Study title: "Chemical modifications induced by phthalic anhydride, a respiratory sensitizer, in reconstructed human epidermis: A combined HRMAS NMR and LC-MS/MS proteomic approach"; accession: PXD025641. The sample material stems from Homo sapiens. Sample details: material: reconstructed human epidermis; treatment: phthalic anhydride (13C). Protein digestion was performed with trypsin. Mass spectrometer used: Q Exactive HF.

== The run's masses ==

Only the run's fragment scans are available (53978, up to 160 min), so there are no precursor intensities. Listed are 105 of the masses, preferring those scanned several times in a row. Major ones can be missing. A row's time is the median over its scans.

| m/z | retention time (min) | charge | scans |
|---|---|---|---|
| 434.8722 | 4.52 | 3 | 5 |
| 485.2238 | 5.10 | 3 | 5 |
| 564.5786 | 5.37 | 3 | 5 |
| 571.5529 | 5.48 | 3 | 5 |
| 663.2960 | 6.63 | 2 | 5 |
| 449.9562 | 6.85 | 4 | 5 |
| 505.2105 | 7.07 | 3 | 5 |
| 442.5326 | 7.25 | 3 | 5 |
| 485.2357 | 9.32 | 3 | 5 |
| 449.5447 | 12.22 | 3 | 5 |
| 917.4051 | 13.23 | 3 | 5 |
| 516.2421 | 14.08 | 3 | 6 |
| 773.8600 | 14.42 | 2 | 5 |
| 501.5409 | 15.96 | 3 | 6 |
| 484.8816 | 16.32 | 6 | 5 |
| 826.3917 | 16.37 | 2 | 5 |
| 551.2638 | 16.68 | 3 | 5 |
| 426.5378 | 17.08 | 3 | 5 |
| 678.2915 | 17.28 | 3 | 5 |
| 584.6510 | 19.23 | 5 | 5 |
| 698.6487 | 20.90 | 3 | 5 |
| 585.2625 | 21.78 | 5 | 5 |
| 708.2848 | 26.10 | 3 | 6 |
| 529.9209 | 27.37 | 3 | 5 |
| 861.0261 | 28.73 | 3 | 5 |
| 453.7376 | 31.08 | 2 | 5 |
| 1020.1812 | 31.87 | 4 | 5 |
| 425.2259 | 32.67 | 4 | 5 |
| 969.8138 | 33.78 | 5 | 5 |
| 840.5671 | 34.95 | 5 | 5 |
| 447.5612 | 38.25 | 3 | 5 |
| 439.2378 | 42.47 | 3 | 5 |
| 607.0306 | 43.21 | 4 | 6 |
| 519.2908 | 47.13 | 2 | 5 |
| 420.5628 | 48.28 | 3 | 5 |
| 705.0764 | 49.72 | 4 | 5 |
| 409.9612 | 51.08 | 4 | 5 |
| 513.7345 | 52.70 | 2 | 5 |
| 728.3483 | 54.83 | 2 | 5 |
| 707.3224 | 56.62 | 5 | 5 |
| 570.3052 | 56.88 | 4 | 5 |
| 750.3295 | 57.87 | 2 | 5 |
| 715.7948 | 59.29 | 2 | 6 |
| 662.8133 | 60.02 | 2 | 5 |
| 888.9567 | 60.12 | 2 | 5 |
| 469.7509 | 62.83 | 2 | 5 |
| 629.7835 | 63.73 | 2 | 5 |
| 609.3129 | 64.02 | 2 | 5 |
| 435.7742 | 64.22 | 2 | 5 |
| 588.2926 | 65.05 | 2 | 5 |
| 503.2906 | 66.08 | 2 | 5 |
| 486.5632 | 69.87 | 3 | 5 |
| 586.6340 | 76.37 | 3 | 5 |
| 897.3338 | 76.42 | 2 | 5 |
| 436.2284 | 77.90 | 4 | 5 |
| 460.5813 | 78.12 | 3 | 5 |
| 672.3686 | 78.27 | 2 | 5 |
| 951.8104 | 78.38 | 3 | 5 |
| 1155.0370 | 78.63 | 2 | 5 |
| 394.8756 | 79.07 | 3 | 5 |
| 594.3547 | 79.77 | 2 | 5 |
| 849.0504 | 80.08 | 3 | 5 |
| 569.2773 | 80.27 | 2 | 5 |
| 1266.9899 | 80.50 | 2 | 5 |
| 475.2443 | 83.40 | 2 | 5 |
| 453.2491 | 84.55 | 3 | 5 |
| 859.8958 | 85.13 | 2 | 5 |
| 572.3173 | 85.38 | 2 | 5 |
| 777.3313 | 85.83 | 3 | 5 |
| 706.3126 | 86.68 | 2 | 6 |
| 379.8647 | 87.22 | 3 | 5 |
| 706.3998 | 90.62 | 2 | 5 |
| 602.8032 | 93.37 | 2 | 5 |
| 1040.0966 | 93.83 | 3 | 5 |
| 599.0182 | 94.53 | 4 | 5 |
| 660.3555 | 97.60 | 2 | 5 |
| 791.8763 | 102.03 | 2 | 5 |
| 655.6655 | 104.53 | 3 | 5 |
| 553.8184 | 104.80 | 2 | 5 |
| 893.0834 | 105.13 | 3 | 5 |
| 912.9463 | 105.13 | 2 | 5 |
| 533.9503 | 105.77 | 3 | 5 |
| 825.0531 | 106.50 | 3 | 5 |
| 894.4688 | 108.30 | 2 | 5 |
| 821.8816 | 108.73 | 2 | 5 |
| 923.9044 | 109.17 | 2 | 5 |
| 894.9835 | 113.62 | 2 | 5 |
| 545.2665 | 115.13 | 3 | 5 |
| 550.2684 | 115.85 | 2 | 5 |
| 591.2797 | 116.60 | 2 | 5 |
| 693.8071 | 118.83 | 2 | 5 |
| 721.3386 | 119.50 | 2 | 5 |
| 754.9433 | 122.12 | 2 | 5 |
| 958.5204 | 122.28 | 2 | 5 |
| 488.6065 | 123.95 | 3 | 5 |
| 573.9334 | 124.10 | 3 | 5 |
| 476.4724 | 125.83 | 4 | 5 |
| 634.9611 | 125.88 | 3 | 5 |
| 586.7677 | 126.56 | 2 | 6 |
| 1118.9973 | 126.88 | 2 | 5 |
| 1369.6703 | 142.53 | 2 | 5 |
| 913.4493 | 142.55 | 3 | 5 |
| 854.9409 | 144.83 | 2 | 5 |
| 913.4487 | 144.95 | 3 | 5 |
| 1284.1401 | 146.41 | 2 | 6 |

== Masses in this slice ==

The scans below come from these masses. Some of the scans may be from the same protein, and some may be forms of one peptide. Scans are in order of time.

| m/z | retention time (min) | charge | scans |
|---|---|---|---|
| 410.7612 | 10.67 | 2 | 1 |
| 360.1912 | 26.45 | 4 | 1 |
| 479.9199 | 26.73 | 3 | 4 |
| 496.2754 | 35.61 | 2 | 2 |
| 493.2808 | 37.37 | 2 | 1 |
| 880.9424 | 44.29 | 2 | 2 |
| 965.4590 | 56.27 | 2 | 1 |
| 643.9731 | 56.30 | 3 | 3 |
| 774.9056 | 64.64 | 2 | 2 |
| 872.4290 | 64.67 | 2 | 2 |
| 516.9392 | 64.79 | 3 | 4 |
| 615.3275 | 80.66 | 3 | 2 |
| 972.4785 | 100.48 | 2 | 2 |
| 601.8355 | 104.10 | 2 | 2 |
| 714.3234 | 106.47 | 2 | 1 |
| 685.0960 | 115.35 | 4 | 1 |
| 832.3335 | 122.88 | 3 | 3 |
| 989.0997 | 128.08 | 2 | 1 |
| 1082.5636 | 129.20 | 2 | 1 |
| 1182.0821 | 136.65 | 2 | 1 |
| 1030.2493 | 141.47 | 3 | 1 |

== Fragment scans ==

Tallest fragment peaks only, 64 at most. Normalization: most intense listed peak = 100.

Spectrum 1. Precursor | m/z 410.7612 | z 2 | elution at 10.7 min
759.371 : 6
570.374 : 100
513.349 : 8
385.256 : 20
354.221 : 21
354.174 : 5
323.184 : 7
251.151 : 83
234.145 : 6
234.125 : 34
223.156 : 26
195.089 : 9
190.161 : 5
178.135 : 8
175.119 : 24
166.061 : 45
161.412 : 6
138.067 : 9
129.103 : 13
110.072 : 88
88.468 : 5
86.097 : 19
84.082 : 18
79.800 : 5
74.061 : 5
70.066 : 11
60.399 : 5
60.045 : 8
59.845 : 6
Assignment: LHGKPIR
Match confidence: highly likely
From: Polypyrimidine tract-binding protein 1 (PTBP1, P26599)
Annotation: 175.119 y1 +R, 385.256 y3 +PI, 513.349 y4 +K, 570.374 y5 +G, 354.221 y6^2 +H, 251.151 b2 +LH, 223.156 a2, 195.089 int(HG), 323.184 int(HGK), 70.066 immonium P, 84.082 immonium K-NH3, 86.097 immonium L/I, 110.072 immonium H

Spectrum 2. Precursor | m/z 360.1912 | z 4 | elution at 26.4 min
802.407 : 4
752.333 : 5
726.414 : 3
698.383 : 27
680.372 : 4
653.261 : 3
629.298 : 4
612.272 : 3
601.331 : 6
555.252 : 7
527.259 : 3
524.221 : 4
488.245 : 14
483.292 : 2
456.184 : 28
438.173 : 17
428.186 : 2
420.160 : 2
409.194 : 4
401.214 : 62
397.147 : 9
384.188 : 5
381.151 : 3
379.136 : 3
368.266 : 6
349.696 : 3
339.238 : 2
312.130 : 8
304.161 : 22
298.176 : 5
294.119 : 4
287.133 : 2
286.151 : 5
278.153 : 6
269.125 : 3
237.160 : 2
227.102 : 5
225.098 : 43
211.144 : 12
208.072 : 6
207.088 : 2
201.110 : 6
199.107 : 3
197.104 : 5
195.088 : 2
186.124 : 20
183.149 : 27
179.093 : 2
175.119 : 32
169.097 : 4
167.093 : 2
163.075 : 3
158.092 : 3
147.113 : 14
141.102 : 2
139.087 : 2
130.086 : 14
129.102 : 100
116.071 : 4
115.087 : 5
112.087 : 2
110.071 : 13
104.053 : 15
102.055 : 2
Assignment: SHSSGVGKPLSPER
Match confidence: almost certain
From: Histidine ammonia-lyase (HAL, P42357)
Annotation: 175.119 y1 +R, 304.161 y2 +E, 401.214 y3 +P, 201.110 y3^2, 488.245 y4 +S, 601.331 y5 +L, 698.383 y6 +P, 349.696 y6^2, 225.098 b2 +SH, 312.130 b3 +S, 456.184 b5 +SG, 555.252 b6 +V, 612.272 b7 +G, 158.092 y1-NH3, 286.151 y2-H2O, 287.133 y2-NH3, 384.188 y3-NH3, 680.372 y6-H2O, 207.088 b2-H2O, 294.119 b3-H2O, 381.151 b4-H2O, 438.173 b5-H2O, 269.125 b6-H2O^2, 197.104 a2, 428.186 a5, 527.259 a6, 183.149 int(PL-CO), 186.124 int(GK), 199.107 int(PE-CO), 211.144 int(PL), 227.102 int(PE), 298.176 int(PLS), 339.238 int(KPL), 102.055 immonium E, 110.071 immonium H, 112.087 immonium R-NH3

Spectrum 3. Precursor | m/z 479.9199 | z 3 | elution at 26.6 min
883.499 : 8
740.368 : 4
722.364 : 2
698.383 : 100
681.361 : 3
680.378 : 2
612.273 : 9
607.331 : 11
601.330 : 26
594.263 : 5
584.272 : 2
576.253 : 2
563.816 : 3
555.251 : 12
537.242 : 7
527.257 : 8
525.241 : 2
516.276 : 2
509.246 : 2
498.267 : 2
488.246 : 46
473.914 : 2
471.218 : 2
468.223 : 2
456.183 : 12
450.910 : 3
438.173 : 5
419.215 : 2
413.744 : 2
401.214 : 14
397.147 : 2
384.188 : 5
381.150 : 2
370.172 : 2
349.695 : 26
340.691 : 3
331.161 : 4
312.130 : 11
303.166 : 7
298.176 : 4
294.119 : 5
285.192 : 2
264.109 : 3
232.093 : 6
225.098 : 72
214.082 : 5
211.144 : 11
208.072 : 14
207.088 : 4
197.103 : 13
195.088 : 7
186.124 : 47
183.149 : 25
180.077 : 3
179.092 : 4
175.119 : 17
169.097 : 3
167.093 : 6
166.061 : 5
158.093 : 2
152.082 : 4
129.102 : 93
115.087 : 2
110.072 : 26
Same neutral mass as scan 2, in a different charge state and at about the same time. Shared peaks include that scan's b6, b7, y1, y3, y4, y5, y6 and y6^2.
Assignment: SHSSGVGKPLSPER
Match confidence: almost certain
From: Histidine ammonia-lyase (HAL, P42357)
Annotation: 175.119 y1 +R, 401.214 y3 +PE, 488.246 y4 +S, 601.330 y5 +L, 698.383 y6 +P, 349.695 y6^2, 413.744 y7^2 +K, 883.499 y8 +G, 563.816 y11^2 +SGV, 607.331 y12^2 +S, 450.910 y13^3 +H, 225.098 b2 +SH, 312.130 b3 +S, 456.183 b5 +SG, 555.251 b6 +V, 612.273 b7 +G, 740.368 b8 +K, 419.215 b9^2 +P, 158.093 y1-NH3, 384.188 y3-NH3, 471.218 y4-NH3, 680.378 y6-H2O, 681.361 y6-NH3, 340.691 y6-H2O^2, 207.088 b2-H2O, 294.119 b3-H2O, 381.150 b4-H2O, 438.173 b5-H2O, 537.242 b6-H2O, 594.263 b7-H2O, 722.364 b8-H2O, 197.103 a2, 527.257 a6, 473.914 prec-H2O^3, 183.149 int(PL-CO), 186.124 int(GK), 211.144 int(PL), 214.082 int(SSG-H2O), 232.093 int(SSG), 285.192 int(VGK), 298.176 int(PLS), 331.161 int(SSGV), 110.072 immonium H

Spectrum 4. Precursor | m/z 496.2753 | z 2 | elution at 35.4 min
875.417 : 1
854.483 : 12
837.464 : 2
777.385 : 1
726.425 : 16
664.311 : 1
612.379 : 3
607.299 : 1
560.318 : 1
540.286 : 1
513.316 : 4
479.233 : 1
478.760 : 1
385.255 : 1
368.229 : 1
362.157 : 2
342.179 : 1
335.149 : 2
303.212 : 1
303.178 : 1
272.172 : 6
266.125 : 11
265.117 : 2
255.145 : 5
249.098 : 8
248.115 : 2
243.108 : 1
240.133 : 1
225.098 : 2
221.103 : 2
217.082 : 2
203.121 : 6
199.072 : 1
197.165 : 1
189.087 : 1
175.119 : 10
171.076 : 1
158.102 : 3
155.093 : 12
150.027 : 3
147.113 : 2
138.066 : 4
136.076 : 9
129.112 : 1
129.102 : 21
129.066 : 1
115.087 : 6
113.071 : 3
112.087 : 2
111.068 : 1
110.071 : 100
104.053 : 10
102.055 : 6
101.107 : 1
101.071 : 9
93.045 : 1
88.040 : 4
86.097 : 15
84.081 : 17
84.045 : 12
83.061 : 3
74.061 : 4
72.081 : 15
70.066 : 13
Assignment: HQNVQLPR
Match confidence: almost certain
From: Polypyrimidine tract-binding protein 1 (PTBP1, P26599)
Annotation: 175.119 y1 +R, 272.172 y2 +P, 385.255 y3 +L, 513.316 y4 +Q, 612.379 y5 +V, 726.425 y6 +N, 854.483 y7 +Q, 266.125 b2 +HQ, 479.233 b4 +NV, 607.299 b5 +Q, 255.145 y2-NH3, 368.229 y3-NH3, 837.464 y7-NH3, 248.115 b2-H2O, 249.098 b2-NH3, 362.157 b3-H2O, 243.108 int(QN), 342.179 int(QNV), 70.066 immonium P, 72.081 immonium V, 84.045 immonium Q-NH3, 86.097 immonium L/I, 101.071 immonium Q, 110.071 immonium H, 112.087 immonium R-NH3, 129.112 immonium R

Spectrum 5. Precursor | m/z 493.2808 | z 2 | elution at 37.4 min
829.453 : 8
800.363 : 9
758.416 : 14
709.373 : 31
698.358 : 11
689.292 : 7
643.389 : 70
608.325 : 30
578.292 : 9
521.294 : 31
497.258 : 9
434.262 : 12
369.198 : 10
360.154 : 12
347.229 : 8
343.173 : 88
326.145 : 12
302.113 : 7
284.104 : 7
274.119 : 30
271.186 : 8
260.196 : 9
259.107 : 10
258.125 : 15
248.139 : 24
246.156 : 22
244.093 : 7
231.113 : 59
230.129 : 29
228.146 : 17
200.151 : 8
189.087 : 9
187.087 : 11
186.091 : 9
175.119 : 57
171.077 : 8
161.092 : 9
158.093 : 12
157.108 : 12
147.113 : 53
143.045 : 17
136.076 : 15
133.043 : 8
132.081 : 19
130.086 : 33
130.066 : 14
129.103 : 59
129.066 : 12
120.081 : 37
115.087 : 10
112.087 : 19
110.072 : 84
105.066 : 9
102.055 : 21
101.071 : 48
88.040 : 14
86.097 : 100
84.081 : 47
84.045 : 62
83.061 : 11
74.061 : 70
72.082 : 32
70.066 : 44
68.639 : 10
Assignment: RAN[Deamidated]GIQGLR
Match confidence: almost certain
From: Insulin-degrading enzyme (IDE, P14735)
Annotation: 175.119 y1 +R, 643.389 y6, 758.416 y7 +N[Deamidated], 829.453 y8 +A, 228.146 b2 +RA, 343.173 b3 +N[Deamidated], 698.358 b7, 157.108 y1-H2O, 158.093 y1-NH3, 326.145 b3-NH3, 248.139 b5-H2O^2, 200.151 a2, 244.093 int(AN[Deamidated]G), 84.045 immonium Q-NH3, 86.097 immonium L/I, 101.071 immonium Q, 112.087 immonium R-NH3

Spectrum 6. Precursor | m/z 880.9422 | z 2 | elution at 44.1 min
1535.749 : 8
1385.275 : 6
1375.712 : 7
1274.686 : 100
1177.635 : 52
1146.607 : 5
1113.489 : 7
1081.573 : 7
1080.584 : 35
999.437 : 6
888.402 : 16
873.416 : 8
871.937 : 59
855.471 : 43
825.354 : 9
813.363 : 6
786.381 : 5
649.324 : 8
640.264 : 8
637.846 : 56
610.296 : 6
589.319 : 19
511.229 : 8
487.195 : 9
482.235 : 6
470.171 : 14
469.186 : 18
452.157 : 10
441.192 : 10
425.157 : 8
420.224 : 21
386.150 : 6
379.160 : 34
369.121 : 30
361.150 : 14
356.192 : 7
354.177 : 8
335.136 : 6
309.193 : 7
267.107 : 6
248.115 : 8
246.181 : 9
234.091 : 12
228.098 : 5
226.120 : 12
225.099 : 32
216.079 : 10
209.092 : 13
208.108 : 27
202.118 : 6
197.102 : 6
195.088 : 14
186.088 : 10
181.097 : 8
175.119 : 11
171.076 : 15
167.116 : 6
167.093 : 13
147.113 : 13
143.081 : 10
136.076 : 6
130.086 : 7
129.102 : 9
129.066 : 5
Assignment: QPC[Carbamidomethyl]TPPPQPQQQQVK
Match confidence: almost certain
From: Cornifin-A (SPRR1A, P35321)
Annotation: 147.113 y1 +K, 246.181 y2 +V, 855.471 y7, 1080.584 y9 +PQ, 1177.635 y10 +P, 589.319 y10^2, 1274.686 y11 +P, 637.846 y11^2, 1535.749 y13 +C[Carbamidomethyl]T, 226.120 b2 +QP, 386.150 b3 +C[Carbamidomethyl], 487.195 b4 +T, 129.102 y1-H2O, 130.086 y1-NH3, 208.108 b2-H2O, 209.092 b2-NH3, 369.121 b3-NH3, 469.186 b4-H2O, 470.171 b4-NH3, 888.402 b8-H2O, 871.937 prec-H2O^2, 354.177 int(QPQ), 356.192 int(QQV), 420.224 int(PPPQ), 482.235 int(QPQQ), 610.296 int(PQQQQ)

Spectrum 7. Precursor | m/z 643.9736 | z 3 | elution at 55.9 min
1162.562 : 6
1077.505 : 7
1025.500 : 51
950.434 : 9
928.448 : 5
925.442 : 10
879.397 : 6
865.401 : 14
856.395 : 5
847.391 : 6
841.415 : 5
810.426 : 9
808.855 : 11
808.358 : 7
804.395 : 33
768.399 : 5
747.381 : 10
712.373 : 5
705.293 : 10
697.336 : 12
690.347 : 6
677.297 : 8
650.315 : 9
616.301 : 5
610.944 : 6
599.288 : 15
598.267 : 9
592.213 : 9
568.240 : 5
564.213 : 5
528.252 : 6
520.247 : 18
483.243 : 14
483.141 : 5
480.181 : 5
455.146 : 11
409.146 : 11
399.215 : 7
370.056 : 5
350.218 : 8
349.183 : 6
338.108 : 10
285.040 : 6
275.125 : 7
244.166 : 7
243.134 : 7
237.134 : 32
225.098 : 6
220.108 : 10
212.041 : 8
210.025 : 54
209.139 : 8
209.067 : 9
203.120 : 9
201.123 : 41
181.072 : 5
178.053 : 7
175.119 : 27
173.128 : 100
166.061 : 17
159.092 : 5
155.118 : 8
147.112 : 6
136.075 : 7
Assignment: SLLDSDHHPSEIAESHR
Match confidence: almost certain
From: Histidine ammonia-lyase (HAL, P42357)
Annotation: 175.119 y1 +R, 528.252 y4 +ESH, 599.288 y5 +A, 712.373 y6 +I, 841.415 y7 +E, 928.448 y8 +S, 1025.500 y9 +P, 1162.562 y10 +H, 650.315 y11^2 +H, 808.855 y14^2 +DSD, 865.401 y15^2 +L, 201.123 b2 +SL, 856.395 y15-H2O^2, 173.128 a2

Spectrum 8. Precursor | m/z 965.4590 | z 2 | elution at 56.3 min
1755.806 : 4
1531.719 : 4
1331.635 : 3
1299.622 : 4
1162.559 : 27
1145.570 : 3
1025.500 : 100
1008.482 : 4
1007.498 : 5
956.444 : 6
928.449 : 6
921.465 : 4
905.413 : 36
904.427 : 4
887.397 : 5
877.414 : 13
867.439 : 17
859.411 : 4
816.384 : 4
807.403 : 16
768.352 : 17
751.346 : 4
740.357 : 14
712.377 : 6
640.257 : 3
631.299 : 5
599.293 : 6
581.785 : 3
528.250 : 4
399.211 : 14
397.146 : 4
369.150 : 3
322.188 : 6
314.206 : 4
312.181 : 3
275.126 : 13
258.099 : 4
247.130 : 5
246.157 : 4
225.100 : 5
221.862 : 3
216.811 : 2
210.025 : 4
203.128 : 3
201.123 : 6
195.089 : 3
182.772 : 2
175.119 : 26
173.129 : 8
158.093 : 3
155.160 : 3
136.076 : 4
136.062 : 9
The same neutral mass as scan 7, at another charge and at about the same time. Recurring here: that scan's b2, y1, y4, y5, y6, y8, y9 and y10.
Assignment: SLLDSDHHPSEIAESHR
Match confidence: almost certain
From: Histidine ammonia-lyase (HAL, P42357)
Annotation: 175.119 y1 +R, 312.181 y2 +H, 399.211 y3 +S, 528.250 y4 +E, 599.293 y5 +A, 712.377 y6 +I, 928.449 y8 +SE, 1025.500 y9 +P, 1162.559 y10 +H, 581.785 y10^2, 1299.622 y11 +H, 751.346 y13^2 +SD, 201.123 b2 +SL, 314.206 b3 +L, 631.299 b6 +DSD, 768.352 b7 +H, 905.413 b8 +H, 1331.635 b12, 1531.719 b14 +AE, 1755.806 b16 +SH, 158.093 y1-NH3, 1007.498 y9-H2O, 1008.482 y9-NH3, 887.397 b8-H2O, 173.129 a2, 740.357 a7, 877.414 a8, 956.444 prec-H2O^2, 225.100 int(SH), 247.130 int(HH-CO), 275.126 int(HH)

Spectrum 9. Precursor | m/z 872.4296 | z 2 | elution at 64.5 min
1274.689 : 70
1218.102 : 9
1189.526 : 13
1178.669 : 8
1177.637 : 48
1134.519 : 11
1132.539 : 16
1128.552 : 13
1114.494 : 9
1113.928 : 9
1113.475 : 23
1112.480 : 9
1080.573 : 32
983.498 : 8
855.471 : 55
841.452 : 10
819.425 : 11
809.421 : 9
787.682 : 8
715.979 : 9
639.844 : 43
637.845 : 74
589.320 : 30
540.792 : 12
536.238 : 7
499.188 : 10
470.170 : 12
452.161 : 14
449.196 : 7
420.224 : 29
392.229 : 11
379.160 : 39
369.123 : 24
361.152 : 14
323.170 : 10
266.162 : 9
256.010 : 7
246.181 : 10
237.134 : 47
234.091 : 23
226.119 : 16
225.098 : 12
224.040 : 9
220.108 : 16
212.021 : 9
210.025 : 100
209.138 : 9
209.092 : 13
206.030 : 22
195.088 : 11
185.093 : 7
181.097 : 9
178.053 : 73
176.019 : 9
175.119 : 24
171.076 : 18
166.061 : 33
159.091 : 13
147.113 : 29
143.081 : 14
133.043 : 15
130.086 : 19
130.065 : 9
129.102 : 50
Relative to scan 6, this peptide measures about 17.03 Da lighter. Shared peaks include scan 6's y1, y2, y7, y9, y10, y10^2, y11 and y11^2. Moved by the same mass: that scan's b2 to 209.092, b3 to 369.123, b4 to 470.170.
Assignment: [Gln->pyro-Glu]-QPC[Carbamidomethyl]TPPPQPQQQQVK
Match confidence: almost certain
From: Cornifin-A (SPRR1A, P35321)
Annotation: 147.113 y1 +K, 246.181 y2 +V, 855.471 y7, 1080.573 y9 +PQ, 540.792 y9^2, 1177.637 y10 +P, 589.320 y10^2, 1274.689 y11 +P, 637.845 y11^2, 209.092 b2 +[Gln->pyro-Glu]-QP, 369.123 b3 +C[Carbamidomethyl], 470.170 b4 +T, 1114.494 b10, 129.102 y1-H2O, 130.086 y1-NH3, 452.161 b4-H2O, 181.097 a2, 323.170 int(PPQ), 420.224 int(PPPQ), 133.043 immonium C(cam)

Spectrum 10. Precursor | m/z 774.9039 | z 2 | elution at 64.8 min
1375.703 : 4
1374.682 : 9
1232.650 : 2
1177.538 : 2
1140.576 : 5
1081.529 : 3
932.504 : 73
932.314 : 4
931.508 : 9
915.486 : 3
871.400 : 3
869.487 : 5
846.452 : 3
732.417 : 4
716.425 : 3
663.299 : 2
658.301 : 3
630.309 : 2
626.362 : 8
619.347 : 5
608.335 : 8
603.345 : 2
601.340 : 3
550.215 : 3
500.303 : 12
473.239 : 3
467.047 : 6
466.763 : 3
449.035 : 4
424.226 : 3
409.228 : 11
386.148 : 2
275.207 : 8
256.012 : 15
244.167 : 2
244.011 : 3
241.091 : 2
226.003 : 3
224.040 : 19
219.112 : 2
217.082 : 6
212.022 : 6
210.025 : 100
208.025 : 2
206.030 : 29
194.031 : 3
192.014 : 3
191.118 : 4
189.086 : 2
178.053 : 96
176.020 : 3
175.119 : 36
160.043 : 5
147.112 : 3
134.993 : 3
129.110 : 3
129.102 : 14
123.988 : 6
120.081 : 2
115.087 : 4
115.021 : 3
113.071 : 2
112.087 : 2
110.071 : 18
Assignment: AFDTDIHALRPHR
Match confidence: almost certain
From: Histidine ammonia-lyase (HAL, P42357)
Annotation: 175.119 y1 +R, 409.228 y3 +PH, 500.303 y8^2, 608.335 y10^2 +TD, 219.112 b2 +AF, 550.215 b5 +DTD, 663.299 b6 +I, 871.400 b8 +HA, 1140.576 b10 +LR, 1374.682 b12 +PH, 732.417 y6-NH3, 869.487 y7-NH3, 191.118 a2, 110.071 immonium H, 112.087 immonium R-NH3, 120.081 immonium F

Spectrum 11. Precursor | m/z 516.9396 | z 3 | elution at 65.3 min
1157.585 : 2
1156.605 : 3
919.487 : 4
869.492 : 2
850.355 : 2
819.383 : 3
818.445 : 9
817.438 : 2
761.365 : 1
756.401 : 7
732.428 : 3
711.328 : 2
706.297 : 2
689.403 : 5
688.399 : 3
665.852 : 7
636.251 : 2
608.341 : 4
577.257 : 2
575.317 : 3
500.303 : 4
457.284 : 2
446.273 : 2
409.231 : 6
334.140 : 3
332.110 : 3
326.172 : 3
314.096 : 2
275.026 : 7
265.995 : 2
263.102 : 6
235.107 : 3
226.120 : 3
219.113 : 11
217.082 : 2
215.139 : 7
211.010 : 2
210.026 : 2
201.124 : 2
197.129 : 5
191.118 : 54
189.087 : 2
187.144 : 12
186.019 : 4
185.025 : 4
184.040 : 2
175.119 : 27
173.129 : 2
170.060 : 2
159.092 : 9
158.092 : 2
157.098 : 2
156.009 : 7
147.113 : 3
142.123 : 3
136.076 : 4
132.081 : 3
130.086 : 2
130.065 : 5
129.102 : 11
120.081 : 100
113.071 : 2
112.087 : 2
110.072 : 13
The same neutral mass as scan 10, in a different charge state. The peaks in common include scan 10's b2, y1, y3, y8^2 and y10^2.
Assignment: AFDTDIHALRPHR
Match confidence: highly likely
From: Histidine ammonia-lyase (HAL, P42357)
Annotation: 175.119 y1 +R, 409.231 y3 +PH, 500.303 y8^2, 608.341 y10^2 +TD, 665.852 y11^2 +D, 219.113 b2 +AF, 334.140 b3 +D, 158.092 y1-NH3, 732.428 y6-NH3, 869.492 y7-NH3, 191.118 a2, 189.087 int(DT-CO), 217.082 int(DT), 235.107 int(FD-CO), 263.102 int(FD), 314.096 int(DTD-H2O), 332.110 int(DTD), 110.072 immonium H, 112.087 immonium R-NH3, 120.081 immonium F

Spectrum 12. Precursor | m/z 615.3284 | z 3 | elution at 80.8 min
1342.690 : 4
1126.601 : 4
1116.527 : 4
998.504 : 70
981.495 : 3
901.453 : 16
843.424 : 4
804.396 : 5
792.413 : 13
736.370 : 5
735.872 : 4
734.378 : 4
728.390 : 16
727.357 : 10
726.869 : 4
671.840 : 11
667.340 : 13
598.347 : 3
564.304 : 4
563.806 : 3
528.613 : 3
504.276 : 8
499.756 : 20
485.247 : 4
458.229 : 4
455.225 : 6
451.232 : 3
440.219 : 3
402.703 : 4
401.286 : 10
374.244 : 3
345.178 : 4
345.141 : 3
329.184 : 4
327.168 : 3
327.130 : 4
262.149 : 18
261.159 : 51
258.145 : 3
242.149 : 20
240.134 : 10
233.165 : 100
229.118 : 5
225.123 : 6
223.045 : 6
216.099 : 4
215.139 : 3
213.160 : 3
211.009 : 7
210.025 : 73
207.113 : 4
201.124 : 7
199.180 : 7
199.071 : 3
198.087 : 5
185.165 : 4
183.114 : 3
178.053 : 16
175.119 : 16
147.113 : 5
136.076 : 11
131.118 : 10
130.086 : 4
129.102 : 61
Assignment: FIIQSEKPPHYLESR
Match confidence: almost certain
From: Insulin-degrading enzyme (IDE, P14735)
Annotation: 175.119 y1 +R, 262.149 y2 +S, 504.276 y4 +LE, 667.340 y5 +Y, 804.396 y6 +H, 402.703 y6^2, 901.453 y7 +P, 451.232 y7^2, 998.504 y8 +P, 499.756 y8^2, 1126.601 y9 +K, 563.806 y9^2, 671.840 y11^2 +SE, 735.872 y12^2 +Q, 792.413 y13^2 +I, 528.613 y13^3, 261.159 b2 +FI, 374.244 b3 +I, 726.869 y12-H2O^2, 727.357 y12-NH3^2, 233.165 a2, 198.087 int(QS-H2O), 216.099 int(QS), 240.134 int(EK-H2O), 242.149 int(IQ), 258.145 int(EK), 327.130 int(QSE-H2O), 327.168 int(SEK-H2O), 329.184 int(IQS), 345.141 int(QSE), 345.178 int(SEK), 136.076 immonium Y, 564.304 y9^2 isotope, 736.370 y12^2 isotope

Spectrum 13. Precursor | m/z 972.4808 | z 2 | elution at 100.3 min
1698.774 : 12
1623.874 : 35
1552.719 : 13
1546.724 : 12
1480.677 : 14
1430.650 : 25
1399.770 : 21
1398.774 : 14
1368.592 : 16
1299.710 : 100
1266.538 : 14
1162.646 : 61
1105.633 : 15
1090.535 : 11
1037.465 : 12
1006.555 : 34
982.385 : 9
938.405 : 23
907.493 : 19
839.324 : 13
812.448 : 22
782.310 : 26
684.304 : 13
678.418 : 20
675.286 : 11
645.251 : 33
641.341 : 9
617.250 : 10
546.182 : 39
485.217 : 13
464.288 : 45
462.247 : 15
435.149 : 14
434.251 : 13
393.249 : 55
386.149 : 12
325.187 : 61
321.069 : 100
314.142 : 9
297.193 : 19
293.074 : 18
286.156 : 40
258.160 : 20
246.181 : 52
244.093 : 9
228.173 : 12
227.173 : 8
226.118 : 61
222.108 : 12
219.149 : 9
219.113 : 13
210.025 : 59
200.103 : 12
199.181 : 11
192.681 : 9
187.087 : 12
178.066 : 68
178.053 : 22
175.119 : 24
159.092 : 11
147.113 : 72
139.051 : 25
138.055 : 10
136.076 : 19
Assignment: C[Carbamidomethyl]C[Carbamidomethyl]PQVHGVVNDTIAFVK
Match confidence: almost certain
From: Histidine ammonia-lyase (HAL, P42357)
Annotation: 147.113 y1 +K, 246.181 y2 +V, 393.249 y3 +F, 464.288 y4 +A, 678.418 y6 +TI, 907.493 y8 +ND, 1006.555 y9 +V, 1105.633 y10 +V, 1162.646 y11 +G, 1299.710 y12 +H, 1398.774 y13 +V, 1623.874 y15 +PQ, 812.448 y15^2, 321.069 b2 +C[Carbamidomethyl]C[Carbamidomethyl], 546.182 b4 +PQ, 645.251 b5 +V, 782.310 b6 +H, 839.324 b7 +G, 938.405 b8 +V, 1037.465 b9 +V, 1266.538 b11 +ND, 684.304 b12^2 +T, 1480.677 b13 +I, 1698.774 b15 +AF, 228.173 y2-H2O, 675.286 b12-H2O^2, 293.074 a2, 617.250 a5, 219.113 int(AF), 226.118 int(PQ), 325.187 int(PQV), 386.149 int(C[Carbamidomethyl]PQ), 462.247 int(PQVH), 485.217 int(C[Carbamidomethyl]PQV), 1399.770 y13 isotope

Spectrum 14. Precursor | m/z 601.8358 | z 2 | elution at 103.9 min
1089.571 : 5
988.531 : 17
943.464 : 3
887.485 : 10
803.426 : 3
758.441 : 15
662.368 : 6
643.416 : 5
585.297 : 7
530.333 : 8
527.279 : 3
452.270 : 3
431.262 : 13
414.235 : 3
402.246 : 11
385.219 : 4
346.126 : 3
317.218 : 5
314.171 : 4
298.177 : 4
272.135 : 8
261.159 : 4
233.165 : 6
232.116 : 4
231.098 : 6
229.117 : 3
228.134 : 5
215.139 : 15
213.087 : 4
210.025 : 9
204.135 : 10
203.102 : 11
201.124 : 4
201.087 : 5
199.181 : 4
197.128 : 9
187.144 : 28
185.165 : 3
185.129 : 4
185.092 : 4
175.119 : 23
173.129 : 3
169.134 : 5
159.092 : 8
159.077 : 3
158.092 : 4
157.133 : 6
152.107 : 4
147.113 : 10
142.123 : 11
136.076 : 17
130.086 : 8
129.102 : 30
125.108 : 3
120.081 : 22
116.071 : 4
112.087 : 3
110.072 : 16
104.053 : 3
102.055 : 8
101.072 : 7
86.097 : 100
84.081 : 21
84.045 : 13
Assignment: LTTEDLVNLGK
Match confidence: almost certain
From: Histidine ammonia-lyase (HAL, P42357)
Annotation: 147.113 y1 +K, 204.135 y2 +G, 317.218 y3 +L, 431.262 y4 +N, 530.333 y5 +V, 643.416 y6 +L, 758.441 y7 +D, 887.485 y8 +E, 988.531 y9 +T, 1089.571 y10 +T, 215.139 b2 +LT, 129.102 y1-H2O, 130.086 y1-NH3, 414.235 y4-NH3, 197.128 b2-H2O, 298.177 b3-H2O, 187.144 a2, 185.092 int(TT-H2O), 201.124 int(DL-CO), 203.102 int(TT), 213.087 int(TE-H2O), 228.134 int(NL), 229.117 int(DL), 231.098 int(TE), 346.126 int(TED), 84.045 immonium E-H2O, 84.081 immonium K-NH3, 86.097 immonium L/I, 102.055 immonium E

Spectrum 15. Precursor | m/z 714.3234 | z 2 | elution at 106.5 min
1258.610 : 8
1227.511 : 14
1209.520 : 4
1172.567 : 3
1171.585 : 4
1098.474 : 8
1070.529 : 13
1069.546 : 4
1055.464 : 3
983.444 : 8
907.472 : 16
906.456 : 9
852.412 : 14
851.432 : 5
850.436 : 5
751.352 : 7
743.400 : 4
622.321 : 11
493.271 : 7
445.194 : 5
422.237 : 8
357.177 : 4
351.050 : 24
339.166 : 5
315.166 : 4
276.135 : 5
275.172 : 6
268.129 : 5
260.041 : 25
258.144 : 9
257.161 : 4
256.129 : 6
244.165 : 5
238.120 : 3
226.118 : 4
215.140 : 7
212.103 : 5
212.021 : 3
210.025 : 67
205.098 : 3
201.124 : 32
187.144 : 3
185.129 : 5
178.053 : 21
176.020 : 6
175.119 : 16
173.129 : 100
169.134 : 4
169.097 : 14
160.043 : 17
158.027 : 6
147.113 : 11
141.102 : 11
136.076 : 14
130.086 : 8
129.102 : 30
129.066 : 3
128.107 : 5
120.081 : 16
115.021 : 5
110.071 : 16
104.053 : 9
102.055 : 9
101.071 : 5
Assignment: SIEDMTEEAFQK
Match confidence: almost certain
From: Insulin-degrading enzyme (IDE, P14735)
Annotation: 147.113 y1 +K, 275.172 y2 +Q, 422.237 y3 +F, 493.271 y4 +A, 622.321 y5 +E, 751.352 y6 +E, 852.412 y7 +T, 983.444 y8 +M, 1098.474 y9 +D, 1227.511 y10 +E, 201.124 b2 +SI, 445.194 b4 +ED, 129.102 y1-H2O, 130.086 y1-NH3, 257.161 y2-H2O, 258.144 y2-NH3, 1209.520 y10-H2O, 173.129 a2, 101.071 immonium Q, 102.055 immonium E, 104.053 immonium M, 120.081 immonium F

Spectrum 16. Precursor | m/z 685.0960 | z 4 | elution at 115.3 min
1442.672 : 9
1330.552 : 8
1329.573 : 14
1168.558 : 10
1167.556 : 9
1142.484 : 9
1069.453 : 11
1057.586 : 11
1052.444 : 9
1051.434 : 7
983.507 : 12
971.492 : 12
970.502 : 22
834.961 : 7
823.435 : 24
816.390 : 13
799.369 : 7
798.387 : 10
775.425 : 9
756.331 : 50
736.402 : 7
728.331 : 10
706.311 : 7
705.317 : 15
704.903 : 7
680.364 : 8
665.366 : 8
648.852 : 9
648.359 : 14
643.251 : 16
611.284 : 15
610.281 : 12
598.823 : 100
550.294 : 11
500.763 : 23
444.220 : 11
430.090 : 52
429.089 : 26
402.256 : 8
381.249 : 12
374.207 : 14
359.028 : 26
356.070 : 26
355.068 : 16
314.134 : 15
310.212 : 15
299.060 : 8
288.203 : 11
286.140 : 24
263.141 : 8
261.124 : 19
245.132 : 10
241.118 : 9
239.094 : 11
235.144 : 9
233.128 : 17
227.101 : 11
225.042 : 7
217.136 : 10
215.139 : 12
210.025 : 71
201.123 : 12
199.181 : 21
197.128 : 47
Assignment: FNDEHIPESPYLVPVIAPSDDARR
Match confidence: highly likely
From: Filamin-B (FLNB, O75369)
Annotation: 402.256 y3 +ARR, 816.390 y7, 444.220 y8^2 +A, 500.763 y9^2 +I, 550.294 y10^2 +V, 598.823 y11^2 +P, 648.359 y12^2 +V, 704.903 y13^2 +L, 834.961 y15^2 +PY, 643.251 b5, 756.331 b6 +I, 1069.453 b9 +PES, 1329.573 b11 +PY, 1442.672 b12 +L, 1168.558 b21^2, 798.387 y7-H2O, 799.369 y7-NH3, 983.507 y9-NH3, 1051.434 b9-H2O, 1052.444 b9-NH3, 728.331 a6, 310.212 int(LVP), 314.134 int(PES), 374.207 int(PYL), 381.249 int(PVIA)

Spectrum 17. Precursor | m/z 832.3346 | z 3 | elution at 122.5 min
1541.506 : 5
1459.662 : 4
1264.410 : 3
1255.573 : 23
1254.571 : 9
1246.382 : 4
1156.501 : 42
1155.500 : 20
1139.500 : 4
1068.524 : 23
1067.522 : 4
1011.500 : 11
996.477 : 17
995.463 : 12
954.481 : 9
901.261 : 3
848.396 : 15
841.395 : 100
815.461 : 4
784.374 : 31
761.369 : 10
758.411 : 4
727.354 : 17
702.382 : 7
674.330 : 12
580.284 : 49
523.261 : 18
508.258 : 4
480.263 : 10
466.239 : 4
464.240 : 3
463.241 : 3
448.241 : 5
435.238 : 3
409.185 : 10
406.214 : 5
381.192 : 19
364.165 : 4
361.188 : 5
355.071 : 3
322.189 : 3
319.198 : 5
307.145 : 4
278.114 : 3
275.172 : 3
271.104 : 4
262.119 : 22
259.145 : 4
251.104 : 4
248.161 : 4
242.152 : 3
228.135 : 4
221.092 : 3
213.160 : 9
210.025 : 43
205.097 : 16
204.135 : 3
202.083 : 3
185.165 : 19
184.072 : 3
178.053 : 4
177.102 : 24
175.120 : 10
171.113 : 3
Assignment: no reliable match
Some peaks fit a peptide that may have been co-isolated: GFGFVC[Carbamidomethyl]FSSPEEATK, 2+, precursor 831.88. Ions: 205.097 b2, 248.161 y2, 262.119 b3, 319.198 y3, 409.185 b4, 448.241 y4, 508.258 b5, 761.369 y7, 848.396 y8, 995.463 y9, 1155.500 y10, 1254.571 y11

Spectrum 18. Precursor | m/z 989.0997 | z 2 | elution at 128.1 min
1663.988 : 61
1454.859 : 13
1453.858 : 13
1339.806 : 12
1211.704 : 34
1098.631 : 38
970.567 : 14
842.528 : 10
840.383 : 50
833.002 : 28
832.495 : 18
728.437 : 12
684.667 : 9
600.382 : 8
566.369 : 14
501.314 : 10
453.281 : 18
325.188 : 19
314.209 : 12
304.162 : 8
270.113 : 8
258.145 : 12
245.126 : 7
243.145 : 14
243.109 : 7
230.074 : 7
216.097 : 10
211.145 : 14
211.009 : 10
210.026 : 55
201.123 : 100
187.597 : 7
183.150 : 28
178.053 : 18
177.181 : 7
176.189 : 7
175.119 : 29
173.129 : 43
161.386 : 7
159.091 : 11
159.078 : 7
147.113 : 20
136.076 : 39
Assignment: TVIPINKLQELQVNLVR
Match confidence: almost certain
From: Histidine ammonia-lyase (HAL, P42357)
Annotation: 175.119 y1 +R, 501.314 y4 +NLV, 600.382 y5 +V, 728.437 y6 +Q, 970.567 y8 +EL, 1098.631 y9 +Q, 1211.704 y10 +L, 1339.806 y11 +K, 1453.858 y12 +N, 1663.988 y14 +PI, 832.495 y14^2, 201.123 b2 +TV, 314.209 b3 +I, 173.129 a2, 183.150 int(IP-CO), 211.145 int(IP), 243.145 int(NK), 325.188 int(PIN), 453.281 int(PINK), 566.369 int(PINKL), 833.002 y14^2 isotope, 1454.859 y12 isotope

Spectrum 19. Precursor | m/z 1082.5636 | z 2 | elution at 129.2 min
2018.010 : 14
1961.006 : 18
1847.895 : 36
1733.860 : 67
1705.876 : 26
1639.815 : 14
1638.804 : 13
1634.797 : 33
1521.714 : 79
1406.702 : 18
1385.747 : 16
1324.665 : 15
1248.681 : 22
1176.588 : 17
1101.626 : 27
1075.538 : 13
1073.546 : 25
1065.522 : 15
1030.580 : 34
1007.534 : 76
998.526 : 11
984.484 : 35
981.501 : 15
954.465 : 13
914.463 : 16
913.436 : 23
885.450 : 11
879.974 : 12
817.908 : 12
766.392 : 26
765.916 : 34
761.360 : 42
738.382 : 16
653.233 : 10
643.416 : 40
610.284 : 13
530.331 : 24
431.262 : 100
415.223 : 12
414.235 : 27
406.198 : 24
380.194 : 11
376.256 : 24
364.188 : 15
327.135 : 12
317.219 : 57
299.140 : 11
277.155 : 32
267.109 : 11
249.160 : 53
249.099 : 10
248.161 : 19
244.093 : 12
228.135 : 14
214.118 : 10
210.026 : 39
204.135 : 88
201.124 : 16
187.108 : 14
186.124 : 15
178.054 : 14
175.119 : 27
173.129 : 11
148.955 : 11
Relative to scan 14, the neutral mass is about 961.46 Da heavier. Shared peaks include scan 14's y2, y3, y4, y5 and y6. Moved by the same mass: that scan's b2 to 1176.588 (b10 here).
Assignment: YIELDGDRLTTEDLVNLGK
Match confidence: almost certain
From: Histidine ammonia-lyase (HAL, P42357)
Annotation: 204.135 y2 +GK, 317.219 y3 +L, 431.262 y4 +N, 530.331 y5 +V, 643.416 y6 +L, 765.916 y14^2, 879.974 y16^2 +LD, 277.155 b2 +YI, 406.198 b3 +E, 1075.538 b9, 1176.588 b10 +T, 1521.714 b13 +TED, 761.360 b13^2, 1634.797 b14 +L, 817.908 b14^2, 1733.860 b15 +V, 1847.895 b16 +N, 1961.006 b17 +L, 2018.010 b18 +G, 186.124 y2-H2O, 187.108 y2-NH3, 414.235 y4-NH3, 249.160 a2, 1705.876 a15, 1073.546 prec-H2O^2, 214.118 int(VN), 228.135 int(NL)

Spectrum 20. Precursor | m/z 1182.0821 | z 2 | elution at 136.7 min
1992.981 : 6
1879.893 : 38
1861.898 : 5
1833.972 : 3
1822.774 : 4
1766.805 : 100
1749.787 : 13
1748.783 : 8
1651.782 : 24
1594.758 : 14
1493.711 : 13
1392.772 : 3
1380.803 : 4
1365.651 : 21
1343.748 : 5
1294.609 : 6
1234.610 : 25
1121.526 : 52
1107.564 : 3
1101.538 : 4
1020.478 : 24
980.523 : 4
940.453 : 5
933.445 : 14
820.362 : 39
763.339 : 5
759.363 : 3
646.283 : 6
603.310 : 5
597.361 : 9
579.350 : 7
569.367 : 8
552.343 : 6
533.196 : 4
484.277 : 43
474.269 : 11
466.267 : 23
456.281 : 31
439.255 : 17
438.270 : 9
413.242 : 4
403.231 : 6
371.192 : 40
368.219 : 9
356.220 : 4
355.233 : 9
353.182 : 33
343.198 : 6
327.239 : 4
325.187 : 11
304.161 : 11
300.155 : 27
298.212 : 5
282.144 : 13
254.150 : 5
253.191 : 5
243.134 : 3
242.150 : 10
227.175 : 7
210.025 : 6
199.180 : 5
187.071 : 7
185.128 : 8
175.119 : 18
Assignment: EGLALIN[Deamidated]GTQMITSLGC[Carbamidomethyl]EAVER
Match confidence: almost certain
From: Histidine ammonia-lyase (HAL, P42357)
Annotation: 175.119 y1 +R, 304.161 y2 +E, 403.231 y3 +V, 474.269 y4 +A, 603.310 y5 +E, 763.339 y6 +C[Carbamidomethyl], 820.362 y7 +G, 933.445 y8 +L, 1020.478 y9 +S, 1121.526 y10 +T, 1234.610 y11 +I, 1365.651 y12 +M, 1493.711 y13 +Q, 1594.758 y14 +T, 1651.782 y15 +G, 1766.805 y16 +N[Deamidated], 1879.893 y17 +I, 940.453 y17^2, 1992.981 y18 +L, 187.071 b2 +EG, 300.155 b3 +L, 371.192 b4 +A, 484.277 b5 +L, 597.361 b6 +I, 1748.783 y16-H2O, 1749.787 y16-NH3, 282.144 b3-H2O, 353.182 b4-H2O, 466.267 b5-H2O, 579.350 b6-H2O, 343.198 a4, 456.281 a5, 569.367 a6, 185.128 int(LA), 199.180 int(LI-CO), 227.175 int(LI), 242.150 int(GLA), 298.212 int(LAL), 355.233 int(GLAL), 413.242 int(ALIN[Deamidated])

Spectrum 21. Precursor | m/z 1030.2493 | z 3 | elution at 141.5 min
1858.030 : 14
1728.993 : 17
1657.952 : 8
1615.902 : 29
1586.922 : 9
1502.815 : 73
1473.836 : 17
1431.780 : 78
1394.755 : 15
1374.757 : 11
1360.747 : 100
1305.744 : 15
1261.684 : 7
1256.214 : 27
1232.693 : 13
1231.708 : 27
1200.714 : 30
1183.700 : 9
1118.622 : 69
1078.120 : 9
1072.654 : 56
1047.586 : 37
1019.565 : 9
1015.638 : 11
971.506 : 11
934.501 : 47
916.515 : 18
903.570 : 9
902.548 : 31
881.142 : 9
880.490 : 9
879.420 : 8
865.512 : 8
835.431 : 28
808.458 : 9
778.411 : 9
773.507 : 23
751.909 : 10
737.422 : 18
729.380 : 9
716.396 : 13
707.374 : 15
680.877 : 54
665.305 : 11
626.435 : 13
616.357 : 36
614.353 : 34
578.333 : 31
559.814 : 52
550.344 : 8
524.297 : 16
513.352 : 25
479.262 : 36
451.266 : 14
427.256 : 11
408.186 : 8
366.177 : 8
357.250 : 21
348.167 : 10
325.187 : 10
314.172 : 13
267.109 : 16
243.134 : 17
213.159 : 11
Assignment: VIEHVEQVLAIELLAAC[Carbamidomethyl]QGIEFLRPLK
Match confidence: almost certain
From: Histidine ammonia-lyase (HAL, P42357)
Annotation: 357.250 y3 +PLK, 513.352 y4 +R, 626.435 y5 +L, 773.507 y6 +F, 902.548 y7 +E, 1015.638 y8 +I, 1072.654 y9 +G, 1200.714 y10 +Q, 1431.780 y12 +AC[Carbamidomethyl], 716.396 y12^2, 1502.815 y13 +A, 751.909 y13^2, 1615.902 y14 +L, 808.458 y14^2, 1858.030 y16 +EL, 1078.120 y19^2 +LAI, 1256.214 y22^2 +EQV, 1305.744 y23^2 +V, 916.515 y24^3 +H, 213.159 b2 +VI, 479.262 b4 +EH, 578.333 b5 +V, 707.374 b6 +E, 835.431 b7 +Q, 934.501 b8 +V, 1047.586 b9 +L, 524.297 b9^2, 1118.622 b10 +A, 559.814 b10^2, 1231.708 b11 +I, 616.357 b11^2, 1360.747 b12 +E, 680.877 b12^2, 1473.836 b13 +L, 737.422 b13^2, 1586.922 b14 +L, 1657.952 b15 +A, 1728.993 b16 +A, 451.266 a4, 243.134 int(IE), 267.109 int(EH), 314.172 int(AIE), 348.167 int(EHV-H2O), 366.177 int(EHV), 427.256 int(LAIE)

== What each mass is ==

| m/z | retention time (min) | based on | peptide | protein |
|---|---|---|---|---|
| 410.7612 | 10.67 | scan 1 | LHGKPIR | PTBP1 |
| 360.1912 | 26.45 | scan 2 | SHSSGVGKPLSPER | HAL |
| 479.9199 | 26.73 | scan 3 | SHSSGVGKPLSPER | HAL |
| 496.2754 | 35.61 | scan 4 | HQNVQLPR | PTBP1 |
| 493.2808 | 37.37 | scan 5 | RAN[Deamidated]GIQGLR | IDE |
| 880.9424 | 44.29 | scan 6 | QPC[Carbamidomethyl]TPPPQPQQQQVK | SPRR1A |
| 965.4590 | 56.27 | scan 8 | SLLDSDHHPSEIAESHR | HAL |
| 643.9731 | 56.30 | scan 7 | SLLDSDHHPSEIAESHR | HAL |
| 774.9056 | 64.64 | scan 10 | AFDTDIHALRPHR | HAL |
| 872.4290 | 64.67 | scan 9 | [Gln->pyro-Glu]-QPC[Carbamidomethyl]TPPPQPQQQQVK | SPRR1A |
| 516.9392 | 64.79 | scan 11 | AFDTDIHALRPHR | HAL |
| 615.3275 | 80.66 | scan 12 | FIIQSEKPPHYLESR | IDE |
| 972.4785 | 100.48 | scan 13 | C[Carbamidomethyl]C[Carbamidomethyl]PQVHGVVNDTIAFVK | HAL |
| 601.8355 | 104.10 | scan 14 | LTTEDLVNLGK | HAL |
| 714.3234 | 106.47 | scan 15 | SIEDMTEEAFQK | IDE |
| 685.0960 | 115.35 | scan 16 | FNDEHIPESPYLVPVIAPSDDARR | FLNB |
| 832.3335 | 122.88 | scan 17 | unassigned | - |
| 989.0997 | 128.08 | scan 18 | TVIPINKLQELQVNLVR | HAL |
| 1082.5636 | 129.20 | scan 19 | YIELDGDRLTTEDLVNLGK | HAL |
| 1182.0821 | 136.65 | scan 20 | EGLALIN[Deamidated]GTQMITSLGC[Carbamidomethyl]EAVER | HAL |
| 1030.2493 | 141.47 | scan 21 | VIEHVEQVLAIELLAAC[Carbamidomethyl]QGIEFLRPLK | HAL |

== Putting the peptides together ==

- Scans 1 and 4: 2 peptides of Polypyrimidine tract-binding protein 1 (PTBP1, P26599). These scans cover residues 425-431 and 437-444 of its 557 residues.
- Scans 2, 3, 7, 8, 10, 11, 13, 14, 18, 19, 20 and 21: 9 peptides of Histidine ammonia-lyase (HAL, P42357). These scans cover residues 113-131, 176-206, 301-322, 347-359, 370-386, 399-415 and 545-571 of its 657 residues.
- Scans 5, 12 and 15: 3 peptides of Insulin-degrading enzyme (IDE, P14735). These scans cover residues 839-862 and 873-884 of its 1019 residues.